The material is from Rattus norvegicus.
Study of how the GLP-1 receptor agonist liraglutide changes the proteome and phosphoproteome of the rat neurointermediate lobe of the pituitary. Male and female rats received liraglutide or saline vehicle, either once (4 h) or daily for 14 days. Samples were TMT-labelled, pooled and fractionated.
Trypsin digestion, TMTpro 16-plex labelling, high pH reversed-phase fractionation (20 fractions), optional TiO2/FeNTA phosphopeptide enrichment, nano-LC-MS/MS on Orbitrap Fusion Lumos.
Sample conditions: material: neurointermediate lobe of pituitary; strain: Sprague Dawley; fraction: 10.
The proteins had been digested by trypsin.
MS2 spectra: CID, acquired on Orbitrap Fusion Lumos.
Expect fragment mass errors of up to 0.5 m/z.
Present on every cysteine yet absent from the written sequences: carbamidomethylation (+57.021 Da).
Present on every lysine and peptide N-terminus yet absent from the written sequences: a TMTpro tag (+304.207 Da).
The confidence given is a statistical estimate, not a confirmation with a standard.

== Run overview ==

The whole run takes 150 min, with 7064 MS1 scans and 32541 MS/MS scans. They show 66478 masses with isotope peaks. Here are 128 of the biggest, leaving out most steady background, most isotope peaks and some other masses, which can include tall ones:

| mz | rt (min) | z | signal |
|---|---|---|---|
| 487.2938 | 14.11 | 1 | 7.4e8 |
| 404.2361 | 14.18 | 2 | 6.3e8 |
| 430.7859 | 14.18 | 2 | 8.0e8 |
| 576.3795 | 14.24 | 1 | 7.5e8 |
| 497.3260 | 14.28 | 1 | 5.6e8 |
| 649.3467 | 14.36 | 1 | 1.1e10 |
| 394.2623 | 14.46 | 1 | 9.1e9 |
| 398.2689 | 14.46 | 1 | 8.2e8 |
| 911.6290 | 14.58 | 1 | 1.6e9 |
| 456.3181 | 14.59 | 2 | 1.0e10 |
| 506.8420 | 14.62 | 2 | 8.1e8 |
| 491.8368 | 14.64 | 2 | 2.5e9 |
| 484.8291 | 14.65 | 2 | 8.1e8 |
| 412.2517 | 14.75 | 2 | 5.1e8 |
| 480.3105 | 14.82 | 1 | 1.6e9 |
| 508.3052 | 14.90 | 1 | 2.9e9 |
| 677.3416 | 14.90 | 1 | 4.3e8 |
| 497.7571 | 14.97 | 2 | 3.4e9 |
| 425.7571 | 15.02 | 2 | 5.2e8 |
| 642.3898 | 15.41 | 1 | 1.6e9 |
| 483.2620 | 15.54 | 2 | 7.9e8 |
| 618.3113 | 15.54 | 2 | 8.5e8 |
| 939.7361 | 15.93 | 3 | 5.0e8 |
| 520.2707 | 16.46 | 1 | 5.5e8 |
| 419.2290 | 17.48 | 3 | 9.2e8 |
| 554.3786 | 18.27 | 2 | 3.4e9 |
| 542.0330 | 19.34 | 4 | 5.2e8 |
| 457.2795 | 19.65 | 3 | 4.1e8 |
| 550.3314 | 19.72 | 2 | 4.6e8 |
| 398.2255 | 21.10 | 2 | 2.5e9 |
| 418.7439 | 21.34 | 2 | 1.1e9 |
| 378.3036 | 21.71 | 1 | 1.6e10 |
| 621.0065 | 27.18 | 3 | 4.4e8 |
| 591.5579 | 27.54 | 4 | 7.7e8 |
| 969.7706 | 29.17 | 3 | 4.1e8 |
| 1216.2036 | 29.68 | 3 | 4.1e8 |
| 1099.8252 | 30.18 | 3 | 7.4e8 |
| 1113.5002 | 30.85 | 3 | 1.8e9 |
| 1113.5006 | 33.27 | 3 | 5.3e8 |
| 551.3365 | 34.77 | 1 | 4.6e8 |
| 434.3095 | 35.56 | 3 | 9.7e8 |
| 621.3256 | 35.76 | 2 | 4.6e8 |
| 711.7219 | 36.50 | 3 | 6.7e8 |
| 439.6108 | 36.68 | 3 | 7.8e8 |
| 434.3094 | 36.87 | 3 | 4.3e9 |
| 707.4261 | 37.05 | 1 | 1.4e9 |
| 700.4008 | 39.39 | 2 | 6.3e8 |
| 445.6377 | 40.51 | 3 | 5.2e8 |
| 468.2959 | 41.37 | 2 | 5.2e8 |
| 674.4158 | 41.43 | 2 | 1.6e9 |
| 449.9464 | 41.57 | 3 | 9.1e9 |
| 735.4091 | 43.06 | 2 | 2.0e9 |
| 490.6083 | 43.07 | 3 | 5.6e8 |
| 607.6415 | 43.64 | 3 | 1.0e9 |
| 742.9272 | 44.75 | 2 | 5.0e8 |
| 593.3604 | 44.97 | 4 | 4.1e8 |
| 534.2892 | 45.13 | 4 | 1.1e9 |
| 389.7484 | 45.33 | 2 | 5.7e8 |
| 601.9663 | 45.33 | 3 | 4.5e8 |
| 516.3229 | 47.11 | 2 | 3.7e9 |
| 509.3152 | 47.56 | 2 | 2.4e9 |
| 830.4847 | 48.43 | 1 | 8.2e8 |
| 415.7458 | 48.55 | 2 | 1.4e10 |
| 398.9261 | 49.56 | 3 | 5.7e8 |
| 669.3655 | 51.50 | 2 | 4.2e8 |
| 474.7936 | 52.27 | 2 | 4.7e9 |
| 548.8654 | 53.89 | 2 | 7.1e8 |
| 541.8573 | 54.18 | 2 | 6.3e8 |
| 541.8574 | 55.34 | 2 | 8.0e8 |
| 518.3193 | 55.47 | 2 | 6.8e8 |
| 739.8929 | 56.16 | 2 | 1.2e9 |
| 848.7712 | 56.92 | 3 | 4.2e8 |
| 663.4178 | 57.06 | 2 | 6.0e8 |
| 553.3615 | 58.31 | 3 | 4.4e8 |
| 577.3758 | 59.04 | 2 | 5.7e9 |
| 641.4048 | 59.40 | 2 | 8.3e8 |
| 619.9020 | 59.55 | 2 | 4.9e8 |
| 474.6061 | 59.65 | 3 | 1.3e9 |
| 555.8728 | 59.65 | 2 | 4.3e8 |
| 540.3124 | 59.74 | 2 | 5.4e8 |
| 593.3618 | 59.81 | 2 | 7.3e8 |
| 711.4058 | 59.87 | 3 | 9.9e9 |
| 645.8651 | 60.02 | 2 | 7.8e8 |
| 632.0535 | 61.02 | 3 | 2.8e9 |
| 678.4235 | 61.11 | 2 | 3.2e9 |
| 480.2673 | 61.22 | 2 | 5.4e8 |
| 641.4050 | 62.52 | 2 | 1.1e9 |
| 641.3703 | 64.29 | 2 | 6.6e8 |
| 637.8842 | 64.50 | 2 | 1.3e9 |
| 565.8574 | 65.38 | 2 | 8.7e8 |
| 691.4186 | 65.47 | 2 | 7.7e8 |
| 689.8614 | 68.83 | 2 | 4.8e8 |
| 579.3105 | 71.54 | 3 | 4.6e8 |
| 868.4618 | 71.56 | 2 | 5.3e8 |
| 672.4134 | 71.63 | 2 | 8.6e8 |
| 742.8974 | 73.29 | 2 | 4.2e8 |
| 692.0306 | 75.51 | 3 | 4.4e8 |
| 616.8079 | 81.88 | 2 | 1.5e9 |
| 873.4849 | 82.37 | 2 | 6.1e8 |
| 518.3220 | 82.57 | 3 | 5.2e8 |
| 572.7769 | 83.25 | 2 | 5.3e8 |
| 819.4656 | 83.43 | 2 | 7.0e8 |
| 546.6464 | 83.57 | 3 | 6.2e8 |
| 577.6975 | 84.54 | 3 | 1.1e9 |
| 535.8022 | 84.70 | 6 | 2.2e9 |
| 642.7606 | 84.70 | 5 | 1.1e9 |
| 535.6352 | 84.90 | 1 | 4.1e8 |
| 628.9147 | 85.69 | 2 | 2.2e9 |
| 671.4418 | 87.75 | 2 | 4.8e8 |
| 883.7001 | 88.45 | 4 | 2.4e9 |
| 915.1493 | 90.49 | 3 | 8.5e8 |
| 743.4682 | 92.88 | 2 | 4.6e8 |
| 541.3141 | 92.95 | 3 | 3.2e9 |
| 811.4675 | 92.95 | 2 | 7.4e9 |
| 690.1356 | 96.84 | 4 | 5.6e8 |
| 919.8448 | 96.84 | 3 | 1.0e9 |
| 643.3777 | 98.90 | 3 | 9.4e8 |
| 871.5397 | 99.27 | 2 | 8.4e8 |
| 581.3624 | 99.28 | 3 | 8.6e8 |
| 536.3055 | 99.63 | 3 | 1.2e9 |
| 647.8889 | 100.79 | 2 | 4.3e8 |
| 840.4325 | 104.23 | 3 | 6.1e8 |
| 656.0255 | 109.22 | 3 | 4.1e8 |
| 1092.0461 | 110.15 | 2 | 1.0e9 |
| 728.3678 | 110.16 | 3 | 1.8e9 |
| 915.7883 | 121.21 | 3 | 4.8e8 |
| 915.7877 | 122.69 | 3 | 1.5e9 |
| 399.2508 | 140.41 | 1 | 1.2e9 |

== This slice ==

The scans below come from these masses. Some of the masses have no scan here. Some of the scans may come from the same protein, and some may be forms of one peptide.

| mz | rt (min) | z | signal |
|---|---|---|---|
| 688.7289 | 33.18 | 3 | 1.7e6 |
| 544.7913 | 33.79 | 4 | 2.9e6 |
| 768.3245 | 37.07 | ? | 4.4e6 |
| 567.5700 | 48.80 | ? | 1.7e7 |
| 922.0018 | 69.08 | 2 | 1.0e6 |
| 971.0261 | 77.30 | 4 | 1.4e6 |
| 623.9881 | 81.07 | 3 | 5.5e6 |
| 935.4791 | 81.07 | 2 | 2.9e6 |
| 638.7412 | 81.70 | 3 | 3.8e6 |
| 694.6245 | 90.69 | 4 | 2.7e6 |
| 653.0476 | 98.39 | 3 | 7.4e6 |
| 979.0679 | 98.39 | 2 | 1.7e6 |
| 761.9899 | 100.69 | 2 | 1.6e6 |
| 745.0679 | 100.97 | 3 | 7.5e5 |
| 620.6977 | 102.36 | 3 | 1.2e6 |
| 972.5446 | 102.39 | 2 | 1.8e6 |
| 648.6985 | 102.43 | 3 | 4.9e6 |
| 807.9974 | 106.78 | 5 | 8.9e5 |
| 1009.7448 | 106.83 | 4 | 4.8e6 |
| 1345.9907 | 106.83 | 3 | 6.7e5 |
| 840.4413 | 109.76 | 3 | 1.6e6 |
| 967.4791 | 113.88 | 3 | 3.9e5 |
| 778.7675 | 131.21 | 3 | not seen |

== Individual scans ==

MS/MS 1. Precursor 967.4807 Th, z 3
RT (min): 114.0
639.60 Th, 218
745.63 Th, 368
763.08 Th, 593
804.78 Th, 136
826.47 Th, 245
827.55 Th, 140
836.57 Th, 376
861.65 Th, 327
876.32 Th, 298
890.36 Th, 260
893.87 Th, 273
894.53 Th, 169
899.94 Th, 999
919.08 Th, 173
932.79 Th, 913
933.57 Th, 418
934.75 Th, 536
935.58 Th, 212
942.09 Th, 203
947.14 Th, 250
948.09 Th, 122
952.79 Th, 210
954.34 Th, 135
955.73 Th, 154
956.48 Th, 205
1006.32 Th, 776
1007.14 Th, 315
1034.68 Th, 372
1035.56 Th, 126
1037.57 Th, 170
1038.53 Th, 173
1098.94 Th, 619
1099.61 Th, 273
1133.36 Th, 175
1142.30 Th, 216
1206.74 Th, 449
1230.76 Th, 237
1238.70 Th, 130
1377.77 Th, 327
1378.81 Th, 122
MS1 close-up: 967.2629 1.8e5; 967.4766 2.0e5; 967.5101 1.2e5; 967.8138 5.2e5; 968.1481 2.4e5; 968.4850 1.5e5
Candidates: {"SGAFGHLFRPDNFIFGQSGAGNNW": "90%"}
Ion assignments: 932.79: b14++, 1006.32: b15++, 1098.94: b17++, 1034.68: b16++, 745.63: b11++ or y20+++, 861.65: b6 or b22+++, 876.32: b13++, 890.36: y9, 639.60: b9++, 1142.30: b18++, 956.48: b7-H2O, 1133.36: b18-H2O++ or y11-NH3, 1037.57: y10, 804.78: b20+++

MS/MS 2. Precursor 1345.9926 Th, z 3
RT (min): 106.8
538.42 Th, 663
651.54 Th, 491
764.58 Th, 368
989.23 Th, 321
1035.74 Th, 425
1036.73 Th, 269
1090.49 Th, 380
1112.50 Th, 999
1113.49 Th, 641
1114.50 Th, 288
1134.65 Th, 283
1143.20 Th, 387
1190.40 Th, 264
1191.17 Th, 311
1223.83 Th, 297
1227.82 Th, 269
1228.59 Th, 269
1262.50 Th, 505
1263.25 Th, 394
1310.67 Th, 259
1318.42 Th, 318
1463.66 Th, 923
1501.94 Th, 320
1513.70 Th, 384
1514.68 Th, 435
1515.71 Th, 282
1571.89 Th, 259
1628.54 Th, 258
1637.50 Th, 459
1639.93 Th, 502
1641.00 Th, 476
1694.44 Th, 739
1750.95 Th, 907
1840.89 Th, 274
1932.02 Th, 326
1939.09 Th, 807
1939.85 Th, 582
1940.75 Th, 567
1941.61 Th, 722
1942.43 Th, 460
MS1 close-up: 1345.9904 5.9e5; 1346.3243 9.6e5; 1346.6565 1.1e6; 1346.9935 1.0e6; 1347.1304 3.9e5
Candidates: {"ECENCDCLQGFQLTHSLGGGTGSGMGTLLISK": "90%"}
Ion assignments: 1112.50: b6, 538.42: y2, 1113.49: b6 iso1, 1262.50: y23++, 1639.93: y15, 651.54: y3, 1641.00: y15 iso1, 1514.68: b9 iso1, 1035.74: y7, 1513.70: b9, 764.58: y4, 989.23: y18++, 1223.83: y9, 1036.73: y7 iso1, 1227.82: b18++, 1190.40: b17-H2O++ or b17-NH3++, 1310.67: y10, 1628.54: b28-NH3++

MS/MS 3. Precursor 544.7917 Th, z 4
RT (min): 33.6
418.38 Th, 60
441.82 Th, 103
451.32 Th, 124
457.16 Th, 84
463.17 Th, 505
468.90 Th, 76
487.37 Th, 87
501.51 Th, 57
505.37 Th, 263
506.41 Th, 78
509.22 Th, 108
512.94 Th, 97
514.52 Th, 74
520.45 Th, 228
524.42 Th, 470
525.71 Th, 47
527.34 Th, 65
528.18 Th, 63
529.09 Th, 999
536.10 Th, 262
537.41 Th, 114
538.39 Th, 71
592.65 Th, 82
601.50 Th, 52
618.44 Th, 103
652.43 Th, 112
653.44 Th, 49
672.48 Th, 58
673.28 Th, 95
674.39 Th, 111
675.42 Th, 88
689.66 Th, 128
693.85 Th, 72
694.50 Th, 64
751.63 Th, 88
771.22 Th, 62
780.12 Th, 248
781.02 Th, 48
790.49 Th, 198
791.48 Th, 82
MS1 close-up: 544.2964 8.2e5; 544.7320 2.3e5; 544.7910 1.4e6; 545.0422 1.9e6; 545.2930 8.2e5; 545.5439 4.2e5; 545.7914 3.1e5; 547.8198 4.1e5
Candidates: {"LSIGDGQQHHM[+15.9949]GGSK": "99%"}
Ion assignments: 463.17: y10+++, 505.37: b2, 780.12: y12++, 520.45: y12+++ or y2-H2O, 790.49: b5, 689.66: b10++, 451.32: y1, 537.41: y7++, 652.43: y4, 618.44: b3, 751.63: y11++, 487.37: b2-H2O, 506.41: b2 iso1, 468.90: y6++, 693.85: y10++, 418.38: b1, 653.44: y4 iso1

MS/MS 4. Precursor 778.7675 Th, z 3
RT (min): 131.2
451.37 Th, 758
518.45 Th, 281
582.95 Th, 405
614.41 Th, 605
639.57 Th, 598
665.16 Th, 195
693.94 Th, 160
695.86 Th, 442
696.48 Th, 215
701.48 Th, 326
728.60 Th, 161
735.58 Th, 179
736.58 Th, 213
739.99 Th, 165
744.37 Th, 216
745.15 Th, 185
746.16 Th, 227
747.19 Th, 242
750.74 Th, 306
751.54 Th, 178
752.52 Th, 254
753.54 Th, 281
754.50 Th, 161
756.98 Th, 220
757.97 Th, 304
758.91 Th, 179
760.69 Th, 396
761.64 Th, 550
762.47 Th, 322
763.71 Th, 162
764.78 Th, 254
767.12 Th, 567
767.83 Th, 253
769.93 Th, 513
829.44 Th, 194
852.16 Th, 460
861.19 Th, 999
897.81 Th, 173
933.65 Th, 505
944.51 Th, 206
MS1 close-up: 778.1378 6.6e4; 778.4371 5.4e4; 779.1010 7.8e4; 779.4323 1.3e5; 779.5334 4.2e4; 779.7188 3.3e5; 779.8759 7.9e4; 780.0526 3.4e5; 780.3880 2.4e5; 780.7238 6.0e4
Candidates: {"DFGQLAVELLDQSYK": "90%"}
Ion assignments: 861.19: b13++, 451.37: y1, 614.41: y2, 639.57: b9++, 933.65: b14-H2O++, 852.16: b13-H2O++, 695.86: b10++, 582.95: b8++, 701.48: y3, 753.54: b11++, 518.45: b7++, 752.52: b4, 944.51: y5, 829.44: y4, 735.58: y10++

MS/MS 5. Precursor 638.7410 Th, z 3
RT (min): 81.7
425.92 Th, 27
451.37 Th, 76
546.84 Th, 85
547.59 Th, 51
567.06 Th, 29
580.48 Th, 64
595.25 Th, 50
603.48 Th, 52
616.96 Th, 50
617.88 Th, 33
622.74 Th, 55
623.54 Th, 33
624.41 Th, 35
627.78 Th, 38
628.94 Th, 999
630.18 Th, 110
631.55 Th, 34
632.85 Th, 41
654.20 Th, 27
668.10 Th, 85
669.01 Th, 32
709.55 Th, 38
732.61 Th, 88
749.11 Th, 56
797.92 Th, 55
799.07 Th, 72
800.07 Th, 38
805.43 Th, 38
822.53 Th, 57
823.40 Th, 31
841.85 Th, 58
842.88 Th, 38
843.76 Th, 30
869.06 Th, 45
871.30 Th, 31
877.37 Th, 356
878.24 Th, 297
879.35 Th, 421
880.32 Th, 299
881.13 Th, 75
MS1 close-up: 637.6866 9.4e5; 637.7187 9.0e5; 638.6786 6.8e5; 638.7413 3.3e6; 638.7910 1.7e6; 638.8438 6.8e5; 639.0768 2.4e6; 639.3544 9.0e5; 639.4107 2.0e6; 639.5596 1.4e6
Candidates: {"LLEKIEEK": "80%", "LKLELEEK": "5%", "anything else": "15%"}
Another sequence also explains some of the peaks.
Ion assignments (best match): 732.61: b7++, 668.10: b6++, 546.84: b4++, 451.37: y1, 580.48: y2, 822.53: y4, 749.11: y7++, 709.55: y3, 823.40: y4 iso1

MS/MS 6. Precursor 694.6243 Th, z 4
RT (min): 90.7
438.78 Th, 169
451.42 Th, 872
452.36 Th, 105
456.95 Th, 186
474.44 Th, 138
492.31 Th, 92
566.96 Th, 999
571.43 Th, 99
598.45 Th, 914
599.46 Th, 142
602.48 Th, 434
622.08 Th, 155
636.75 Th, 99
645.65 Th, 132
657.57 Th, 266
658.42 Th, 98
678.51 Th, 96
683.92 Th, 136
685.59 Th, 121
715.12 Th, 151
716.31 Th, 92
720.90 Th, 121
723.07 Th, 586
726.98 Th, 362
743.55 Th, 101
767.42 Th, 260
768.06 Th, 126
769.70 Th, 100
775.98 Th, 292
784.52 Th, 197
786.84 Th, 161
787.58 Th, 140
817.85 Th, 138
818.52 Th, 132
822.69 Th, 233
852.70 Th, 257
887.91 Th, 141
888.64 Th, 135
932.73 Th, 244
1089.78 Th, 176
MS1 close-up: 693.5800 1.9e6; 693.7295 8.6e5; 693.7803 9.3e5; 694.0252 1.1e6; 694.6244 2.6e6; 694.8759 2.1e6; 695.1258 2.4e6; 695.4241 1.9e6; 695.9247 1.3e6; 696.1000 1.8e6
Candidates: {"TVQTAAANAASTAATSAAQN[+0.9840]AFK": "90%"}
Ion assignments: 566.96: b9++, 598.45: y2, 451.42: y1, 723.07: b13-H2O++, 602.48: b10++, 657.57: y10++, 767.42: b14++ or y4-NH3, 852.70: b16-H2O++, 932.73: b18++, 822.69: y14++, 784.52: y4, 456.95: y5++, 1089.78: b21++, 786.84: y13++, 622.08: y9++, 599.46: y2 iso1, 817.85: b15++, 452.36: y1 iso1, 743.55: y12++, 571.43: y8++, 492.31: y6++

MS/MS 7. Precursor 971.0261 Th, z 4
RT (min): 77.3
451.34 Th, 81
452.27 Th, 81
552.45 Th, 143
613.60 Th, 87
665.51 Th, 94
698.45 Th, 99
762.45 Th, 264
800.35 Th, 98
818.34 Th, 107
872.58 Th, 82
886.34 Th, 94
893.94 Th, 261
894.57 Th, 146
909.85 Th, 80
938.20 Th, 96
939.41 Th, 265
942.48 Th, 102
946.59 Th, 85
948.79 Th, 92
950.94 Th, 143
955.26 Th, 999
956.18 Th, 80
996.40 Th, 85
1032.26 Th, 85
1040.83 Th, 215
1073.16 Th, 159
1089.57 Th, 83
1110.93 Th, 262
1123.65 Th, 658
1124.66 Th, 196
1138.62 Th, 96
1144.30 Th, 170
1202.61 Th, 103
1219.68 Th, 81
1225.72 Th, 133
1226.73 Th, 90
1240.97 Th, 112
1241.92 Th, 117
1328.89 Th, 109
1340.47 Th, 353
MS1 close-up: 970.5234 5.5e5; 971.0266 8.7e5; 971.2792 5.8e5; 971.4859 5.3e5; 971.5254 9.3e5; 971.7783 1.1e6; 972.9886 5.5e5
Candidates: {"M[+15.9949]PNVPNTQPAIM[+15.9949]KPTEEHPAYTQITK": "90%"}
Ion assignments: 1340.47: y18++, 762.45: b4, 893.94: y18+++, 1040.83: y22+++, 1144.30: y25+++ or b25+++, 1073.16: b23+++, 894.57: y5, 552.45: y2, 1225.72: y8, 1328.89: b18++, 1202.61: b8, 942.48: b20+++, 800.35: y15+++, 886.34: b18+++, 665.51: y3, 1226.73: y8 iso1, 613.60: y8++, 1032.26: b13++, 451.34: y1, 909.85: y13++

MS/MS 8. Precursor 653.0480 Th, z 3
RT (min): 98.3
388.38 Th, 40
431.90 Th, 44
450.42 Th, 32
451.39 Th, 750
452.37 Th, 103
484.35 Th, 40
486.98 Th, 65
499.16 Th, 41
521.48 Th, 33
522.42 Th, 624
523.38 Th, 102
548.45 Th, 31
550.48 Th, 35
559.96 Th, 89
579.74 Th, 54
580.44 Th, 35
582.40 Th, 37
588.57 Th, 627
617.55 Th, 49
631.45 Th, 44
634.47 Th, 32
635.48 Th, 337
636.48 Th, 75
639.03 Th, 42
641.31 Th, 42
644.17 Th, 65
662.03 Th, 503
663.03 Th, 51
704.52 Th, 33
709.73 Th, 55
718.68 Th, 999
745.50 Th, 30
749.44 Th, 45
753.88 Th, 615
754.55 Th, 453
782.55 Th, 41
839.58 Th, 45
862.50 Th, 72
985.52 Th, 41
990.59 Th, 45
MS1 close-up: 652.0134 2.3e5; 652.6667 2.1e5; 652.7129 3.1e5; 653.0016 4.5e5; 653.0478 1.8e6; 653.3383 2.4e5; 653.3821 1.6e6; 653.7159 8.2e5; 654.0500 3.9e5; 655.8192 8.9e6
Candidates: {"ELSDIQQGFLAK": "99%"}
Ion assignments: 718.68: b10++, 451.39: y1, 588.57: b8++, 522.42: y2, 753.88: b11++, 662.03: b9++, 635.48: y3, 452.37: y1 iso1, 523.38: y2 iso1, 559.96: b7++, 636.48: y3 iso1, 862.50: b5, 839.58: y5, 990.59: b6, 749.44: b4, 782.55: y4, 484.35: y6++, 634.47: b3, 548.45: y7++

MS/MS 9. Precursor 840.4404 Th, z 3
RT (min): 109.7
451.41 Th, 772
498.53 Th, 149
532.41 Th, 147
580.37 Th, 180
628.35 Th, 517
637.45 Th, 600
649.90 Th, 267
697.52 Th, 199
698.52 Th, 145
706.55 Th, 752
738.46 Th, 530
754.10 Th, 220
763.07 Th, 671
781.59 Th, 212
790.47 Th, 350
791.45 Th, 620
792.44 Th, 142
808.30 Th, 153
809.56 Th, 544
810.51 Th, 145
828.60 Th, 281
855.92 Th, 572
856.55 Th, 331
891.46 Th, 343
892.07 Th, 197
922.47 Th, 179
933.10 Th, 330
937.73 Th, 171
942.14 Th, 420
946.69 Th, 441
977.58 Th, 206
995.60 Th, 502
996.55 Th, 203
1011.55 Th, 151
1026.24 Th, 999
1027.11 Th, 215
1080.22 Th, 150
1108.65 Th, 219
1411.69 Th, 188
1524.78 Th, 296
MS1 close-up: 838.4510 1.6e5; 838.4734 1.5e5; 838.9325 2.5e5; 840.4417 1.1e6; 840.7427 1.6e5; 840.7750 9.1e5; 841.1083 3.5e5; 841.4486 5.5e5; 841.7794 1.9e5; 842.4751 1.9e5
Candidates: {"SSTPNGYDN[+0.9840]GIIWATWK": "85%", "SSTPN[+0.9840]GYDNGIIWATWK": "10%"}
These differ only in where the modification sits.
Ion assignments (best match): 1026.24: b16-H2O++, 451.41: y1, 706.55: b11++, 763.07: b12++, 791.45: b5, 637.45: y2, 855.92: b13++, 809.56: y4, 738.46: y3, 995.60: y5, 942.14: b15++, 891.46: b14++, 933.10: b15-H2O++, 1524.78: b12, 649.90: b10++, 754.10: b12-H2O++, 1108.65: y6, 977.58: y5-H2O, 996.55: y5 iso1, 697.52: y9++ or b11-H2O++, 1411.69: b11, 580.37: b3, 1011.55: b7, 498.53: y5++, 810.51: y4 iso1

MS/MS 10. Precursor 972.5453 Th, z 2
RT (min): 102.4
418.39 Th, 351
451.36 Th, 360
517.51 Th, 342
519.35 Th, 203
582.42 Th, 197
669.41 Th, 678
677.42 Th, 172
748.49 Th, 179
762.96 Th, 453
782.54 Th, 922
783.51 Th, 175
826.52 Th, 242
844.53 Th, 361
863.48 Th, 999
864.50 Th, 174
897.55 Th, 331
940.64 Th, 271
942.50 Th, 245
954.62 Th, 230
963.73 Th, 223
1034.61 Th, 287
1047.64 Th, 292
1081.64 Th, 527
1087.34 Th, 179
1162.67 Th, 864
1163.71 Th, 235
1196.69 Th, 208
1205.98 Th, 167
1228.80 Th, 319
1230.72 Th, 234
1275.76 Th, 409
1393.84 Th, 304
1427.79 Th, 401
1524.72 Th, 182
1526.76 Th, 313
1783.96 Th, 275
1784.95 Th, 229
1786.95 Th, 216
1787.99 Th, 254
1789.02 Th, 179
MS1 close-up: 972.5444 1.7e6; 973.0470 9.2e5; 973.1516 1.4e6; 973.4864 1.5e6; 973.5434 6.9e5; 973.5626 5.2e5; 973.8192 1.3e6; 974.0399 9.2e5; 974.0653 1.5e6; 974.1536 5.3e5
Candidates: {"LVCADIADISMK": "99%"}
Ion assignments: 863.48: b5, 782.54: y4, 1162.67: b8, 669.41: y3, 1081.64: y7, 1275.76: b9, 1427.79: y10, 451.36: y1, 418.39: b1, 517.51: b2, 897.55: y5, 1526.76: y11, 1047.64: b7, 1163.71: b8 iso1, 963.73: parent-H2O++, 1196.69: y8, 582.42: y2, 748.49: b4, 783.51: y4 iso1, 864.50: b5 iso1, 677.42: b3

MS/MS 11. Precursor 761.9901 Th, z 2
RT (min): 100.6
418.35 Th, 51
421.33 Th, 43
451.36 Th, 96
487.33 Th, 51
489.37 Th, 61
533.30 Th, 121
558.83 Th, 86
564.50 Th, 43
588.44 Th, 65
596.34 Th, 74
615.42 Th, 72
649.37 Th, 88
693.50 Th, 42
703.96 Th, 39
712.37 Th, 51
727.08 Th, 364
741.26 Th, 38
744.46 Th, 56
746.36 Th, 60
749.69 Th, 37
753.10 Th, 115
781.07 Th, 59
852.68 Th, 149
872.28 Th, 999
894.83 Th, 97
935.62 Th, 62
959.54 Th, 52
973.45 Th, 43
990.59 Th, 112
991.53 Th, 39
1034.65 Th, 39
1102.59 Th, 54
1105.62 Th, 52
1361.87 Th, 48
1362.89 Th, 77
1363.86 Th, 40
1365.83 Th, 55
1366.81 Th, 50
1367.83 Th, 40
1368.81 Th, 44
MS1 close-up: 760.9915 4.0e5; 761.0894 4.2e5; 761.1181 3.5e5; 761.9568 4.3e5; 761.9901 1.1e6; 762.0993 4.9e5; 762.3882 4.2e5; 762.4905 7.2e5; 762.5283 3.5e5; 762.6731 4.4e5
Candidates: {"LAVLEEIK": "90%"}
Ion assignments: 753.10: parent-H2O++, 451.36: y1, 588.44: b3, 935.62: y5, 489.37: b2, 959.54: b6, 1105.62: y7, 418.35: b1, 564.50: y2, 693.50: y3, 1034.65: y6

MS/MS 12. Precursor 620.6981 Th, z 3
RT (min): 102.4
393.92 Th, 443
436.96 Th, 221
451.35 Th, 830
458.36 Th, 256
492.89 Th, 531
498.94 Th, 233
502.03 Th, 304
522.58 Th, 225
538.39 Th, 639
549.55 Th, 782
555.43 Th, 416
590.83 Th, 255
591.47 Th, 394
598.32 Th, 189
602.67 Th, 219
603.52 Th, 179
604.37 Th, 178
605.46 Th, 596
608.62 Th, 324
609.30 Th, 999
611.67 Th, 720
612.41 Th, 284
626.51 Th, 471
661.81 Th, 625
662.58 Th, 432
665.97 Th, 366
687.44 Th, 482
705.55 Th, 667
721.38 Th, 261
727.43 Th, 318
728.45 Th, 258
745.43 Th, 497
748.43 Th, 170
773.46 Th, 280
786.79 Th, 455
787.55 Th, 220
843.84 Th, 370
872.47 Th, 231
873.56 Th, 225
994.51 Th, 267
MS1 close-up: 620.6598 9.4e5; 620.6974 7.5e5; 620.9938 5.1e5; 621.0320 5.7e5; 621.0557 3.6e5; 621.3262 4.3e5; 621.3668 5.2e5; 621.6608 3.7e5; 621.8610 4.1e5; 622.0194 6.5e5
Candidates: {"TPALVESLNTEILR": "90%"}
Ion assignments: 549.55: b8-H2O++, 745.43: y6, 687.44: b4, 786.79: b12++ or b5, 843.84: b13++, 665.97: b10++, 502.03: b7++, 721.38: b11-H2O++, 458.36: b6++

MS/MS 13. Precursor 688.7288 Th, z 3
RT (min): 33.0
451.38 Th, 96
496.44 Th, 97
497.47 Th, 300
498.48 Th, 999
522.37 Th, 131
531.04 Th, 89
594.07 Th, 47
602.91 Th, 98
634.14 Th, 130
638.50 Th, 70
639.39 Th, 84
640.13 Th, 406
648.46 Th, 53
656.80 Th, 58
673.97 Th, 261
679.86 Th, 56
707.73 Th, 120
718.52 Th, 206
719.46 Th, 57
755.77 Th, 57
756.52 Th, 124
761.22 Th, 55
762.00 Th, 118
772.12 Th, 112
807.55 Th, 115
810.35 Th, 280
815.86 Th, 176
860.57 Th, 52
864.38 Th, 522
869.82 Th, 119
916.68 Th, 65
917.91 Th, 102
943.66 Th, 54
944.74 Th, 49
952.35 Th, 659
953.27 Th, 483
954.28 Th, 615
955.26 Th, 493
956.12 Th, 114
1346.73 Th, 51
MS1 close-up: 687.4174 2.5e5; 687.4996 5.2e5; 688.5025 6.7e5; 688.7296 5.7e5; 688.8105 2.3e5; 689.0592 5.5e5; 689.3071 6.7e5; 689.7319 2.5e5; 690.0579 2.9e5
Candidates: {"SGSSRPQAEAAPVAK": "90%"}
Ion assignments: 673.97: b11++, 718.52: y4, 522.37: y2, 807.55: b14++, 772.12: b13++, 602.91: b9++, 451.38: y1, 531.04: y8++, 638.50: b10++, 719.46: y4 iso1, 860.57: y6, 1346.73: b11, 594.07: b9-H2O++

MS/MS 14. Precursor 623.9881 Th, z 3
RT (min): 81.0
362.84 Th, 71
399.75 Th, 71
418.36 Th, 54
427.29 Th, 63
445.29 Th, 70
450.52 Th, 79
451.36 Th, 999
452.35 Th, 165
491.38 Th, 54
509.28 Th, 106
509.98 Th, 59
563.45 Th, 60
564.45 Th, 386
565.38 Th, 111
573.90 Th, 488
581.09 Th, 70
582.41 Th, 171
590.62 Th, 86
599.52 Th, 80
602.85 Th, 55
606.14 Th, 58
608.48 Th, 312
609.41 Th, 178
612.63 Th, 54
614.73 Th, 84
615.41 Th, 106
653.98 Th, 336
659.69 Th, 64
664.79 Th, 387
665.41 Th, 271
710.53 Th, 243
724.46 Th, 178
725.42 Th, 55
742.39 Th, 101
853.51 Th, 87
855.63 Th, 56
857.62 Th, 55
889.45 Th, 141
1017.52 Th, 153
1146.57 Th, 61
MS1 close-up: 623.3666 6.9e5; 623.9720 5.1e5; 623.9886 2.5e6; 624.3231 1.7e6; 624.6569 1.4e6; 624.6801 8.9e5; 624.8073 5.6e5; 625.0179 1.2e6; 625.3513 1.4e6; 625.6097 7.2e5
Candidates: {"YNCFQECLK": "99%"}
Ion assignments: 451.36: y1, 573.90: b6++, 564.45: y2, 653.98: b7++, 710.53: b8++, 724.46: y3, 582.41: b2, 452.35: y1 iso1, 1017.52: b5, 889.45: b4, 565.38: y2 iso1, 509.28: b5++, 742.39: b3, 853.51: y4, 362.84: y3++, 445.29: b4++, 427.29: y4++, 1146.57: b6, 418.36: y4-H2O++, 491.38: y5++

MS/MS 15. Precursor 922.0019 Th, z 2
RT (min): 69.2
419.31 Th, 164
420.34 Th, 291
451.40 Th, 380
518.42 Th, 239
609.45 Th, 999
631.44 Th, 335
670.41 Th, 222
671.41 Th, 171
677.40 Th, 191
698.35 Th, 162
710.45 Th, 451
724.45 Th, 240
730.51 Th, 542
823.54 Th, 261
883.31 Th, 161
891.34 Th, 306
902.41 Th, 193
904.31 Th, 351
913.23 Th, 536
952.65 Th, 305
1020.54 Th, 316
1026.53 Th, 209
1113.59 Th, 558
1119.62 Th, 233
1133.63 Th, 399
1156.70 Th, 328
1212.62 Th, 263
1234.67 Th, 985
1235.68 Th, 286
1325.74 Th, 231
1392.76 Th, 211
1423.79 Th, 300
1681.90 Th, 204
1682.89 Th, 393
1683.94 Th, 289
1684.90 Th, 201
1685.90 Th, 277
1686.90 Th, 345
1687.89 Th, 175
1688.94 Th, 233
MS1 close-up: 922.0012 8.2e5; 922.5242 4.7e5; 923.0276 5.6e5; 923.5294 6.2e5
Candidates: {"DGEATLEVDGTK": "99%"}
Ion assignments: 609.45: y3, 1234.67: b9, 913.23: parent-H2O++, 451.40: y1, 1020.54: b7, 952.65: y6, 1423.79: y11, 420.34: b1, 1235.68: b9 iso1, 823.54: y5, 724.45: y4, 1119.62: b8, 1392.76: b11, 677.40: b4

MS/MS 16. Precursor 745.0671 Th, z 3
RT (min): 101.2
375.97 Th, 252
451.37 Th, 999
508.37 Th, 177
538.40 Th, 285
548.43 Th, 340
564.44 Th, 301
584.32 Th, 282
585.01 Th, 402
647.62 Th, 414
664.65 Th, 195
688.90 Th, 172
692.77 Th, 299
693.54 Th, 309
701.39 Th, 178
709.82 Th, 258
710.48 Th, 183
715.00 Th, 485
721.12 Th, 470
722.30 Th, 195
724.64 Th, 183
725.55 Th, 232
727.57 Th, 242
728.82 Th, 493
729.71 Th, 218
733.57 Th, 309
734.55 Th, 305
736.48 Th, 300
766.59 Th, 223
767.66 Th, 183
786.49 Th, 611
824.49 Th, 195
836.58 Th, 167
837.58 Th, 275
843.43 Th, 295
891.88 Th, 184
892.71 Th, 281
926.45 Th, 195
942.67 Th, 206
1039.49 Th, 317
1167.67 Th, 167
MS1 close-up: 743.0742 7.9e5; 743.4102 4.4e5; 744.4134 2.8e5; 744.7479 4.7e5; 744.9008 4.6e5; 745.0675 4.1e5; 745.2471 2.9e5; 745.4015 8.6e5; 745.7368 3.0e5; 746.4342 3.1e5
Candidates: {"ILDGM[+15.9949]FAVCGVPDSK": "90%"}
Ion assignments: 451.37: y1, 733.57: b11-H2O++, 692.77: b10++ or y10++, 538.40: y2, 584.32: b8++, 375.97: y4++, 664.65: b9++, 891.88: b14++, 1167.67: b8

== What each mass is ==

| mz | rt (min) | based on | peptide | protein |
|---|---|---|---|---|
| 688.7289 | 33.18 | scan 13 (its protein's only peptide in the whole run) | SGSSRPQAEAAPVAK | Zc3h11a (rests on one peptide) |
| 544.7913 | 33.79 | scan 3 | LSIGDGQQHHM[+15.9949]GGSK | Fgg |
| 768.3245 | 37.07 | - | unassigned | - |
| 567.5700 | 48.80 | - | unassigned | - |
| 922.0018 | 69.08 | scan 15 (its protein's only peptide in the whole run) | DGEATLEVDGTK | Gas6 (rests on one peptide) |
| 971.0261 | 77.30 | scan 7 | M[+15.9949]PNVPNTQPAIM[+15.9949]KPTEEHPAYTQITK | Scamp1 |
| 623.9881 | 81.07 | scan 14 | YNCFQECLK | Iars1 |
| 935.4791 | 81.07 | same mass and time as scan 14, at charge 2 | YNCFQECLK | Iars1 |
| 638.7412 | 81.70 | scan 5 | LLEKIEEK (uncertain) | - |
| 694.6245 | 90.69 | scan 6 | TVQTAAANAASTAATSAAQN[+0.9840]AFK | Scamp1 |
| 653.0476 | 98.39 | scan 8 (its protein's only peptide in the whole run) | ELSDIQQGFLAK | Bag1 (rests on one peptide) |
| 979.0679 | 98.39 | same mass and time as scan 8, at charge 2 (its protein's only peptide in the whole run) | ELSDIQQGFLAK | Bag1 (rests on one peptide) |
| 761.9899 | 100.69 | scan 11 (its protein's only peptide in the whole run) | LAVLEEIK | Pop1 (rests on one peptide) |
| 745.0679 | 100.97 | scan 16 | ILDGM[+15.9949]FAVCGVPDSK | Hars1 |
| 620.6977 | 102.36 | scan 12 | TPALVESLNTEILR | a variant or close relative of Abca8a |
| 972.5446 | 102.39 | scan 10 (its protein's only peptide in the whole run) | LVCADIADISMK | Rnmt (rests on one peptide) |
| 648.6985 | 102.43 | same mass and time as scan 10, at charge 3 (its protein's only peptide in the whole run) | LVCADIADISMK | Rnmt (rests on one peptide) |
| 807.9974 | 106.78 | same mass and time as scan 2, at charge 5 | ECENCDCLQGFQLTHSLGGGTGSGMGTLLISK | Tubb3 |
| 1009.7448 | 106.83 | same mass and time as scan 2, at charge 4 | ECENCDCLQGFQLTHSLGGGTGSGMGTLLISK | Tubb3 |
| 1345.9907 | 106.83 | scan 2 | ECENCDCLQGFQLTHSLGGGTGSGMGTLLISK | Tubb3 |
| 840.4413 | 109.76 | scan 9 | SSTPNGYDN[+0.9840]GIIWATWK (site uncertain) | Fgg |
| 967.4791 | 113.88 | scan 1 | SGAFGHLFRPDNFIFGQSGAGNNW | Tubb3 |
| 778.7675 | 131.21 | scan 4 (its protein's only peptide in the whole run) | DFGQLAVELLDQSYK | Trpm1 (rests on one peptide) |

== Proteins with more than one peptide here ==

- Scans 1 and 2: 2 peptides of Tubulin beta-3 chain (Tubb3, Q4QRB4). These scans cover residues 78-101 and 123-154 of its 450 residues.
- Scans 3 and 9: 2 peptides of Fibrinogen gamma chain (Fgg, P02680). These scans cover residues 383-399 and 418-432 of its 445 residues.
- Scans 6 and 7: 2 peptides of Secretory carrier-associated membrane protein 1 (Scamp1, P56603). These scans cover residues 53-78 and 312-334 of its 338 residues.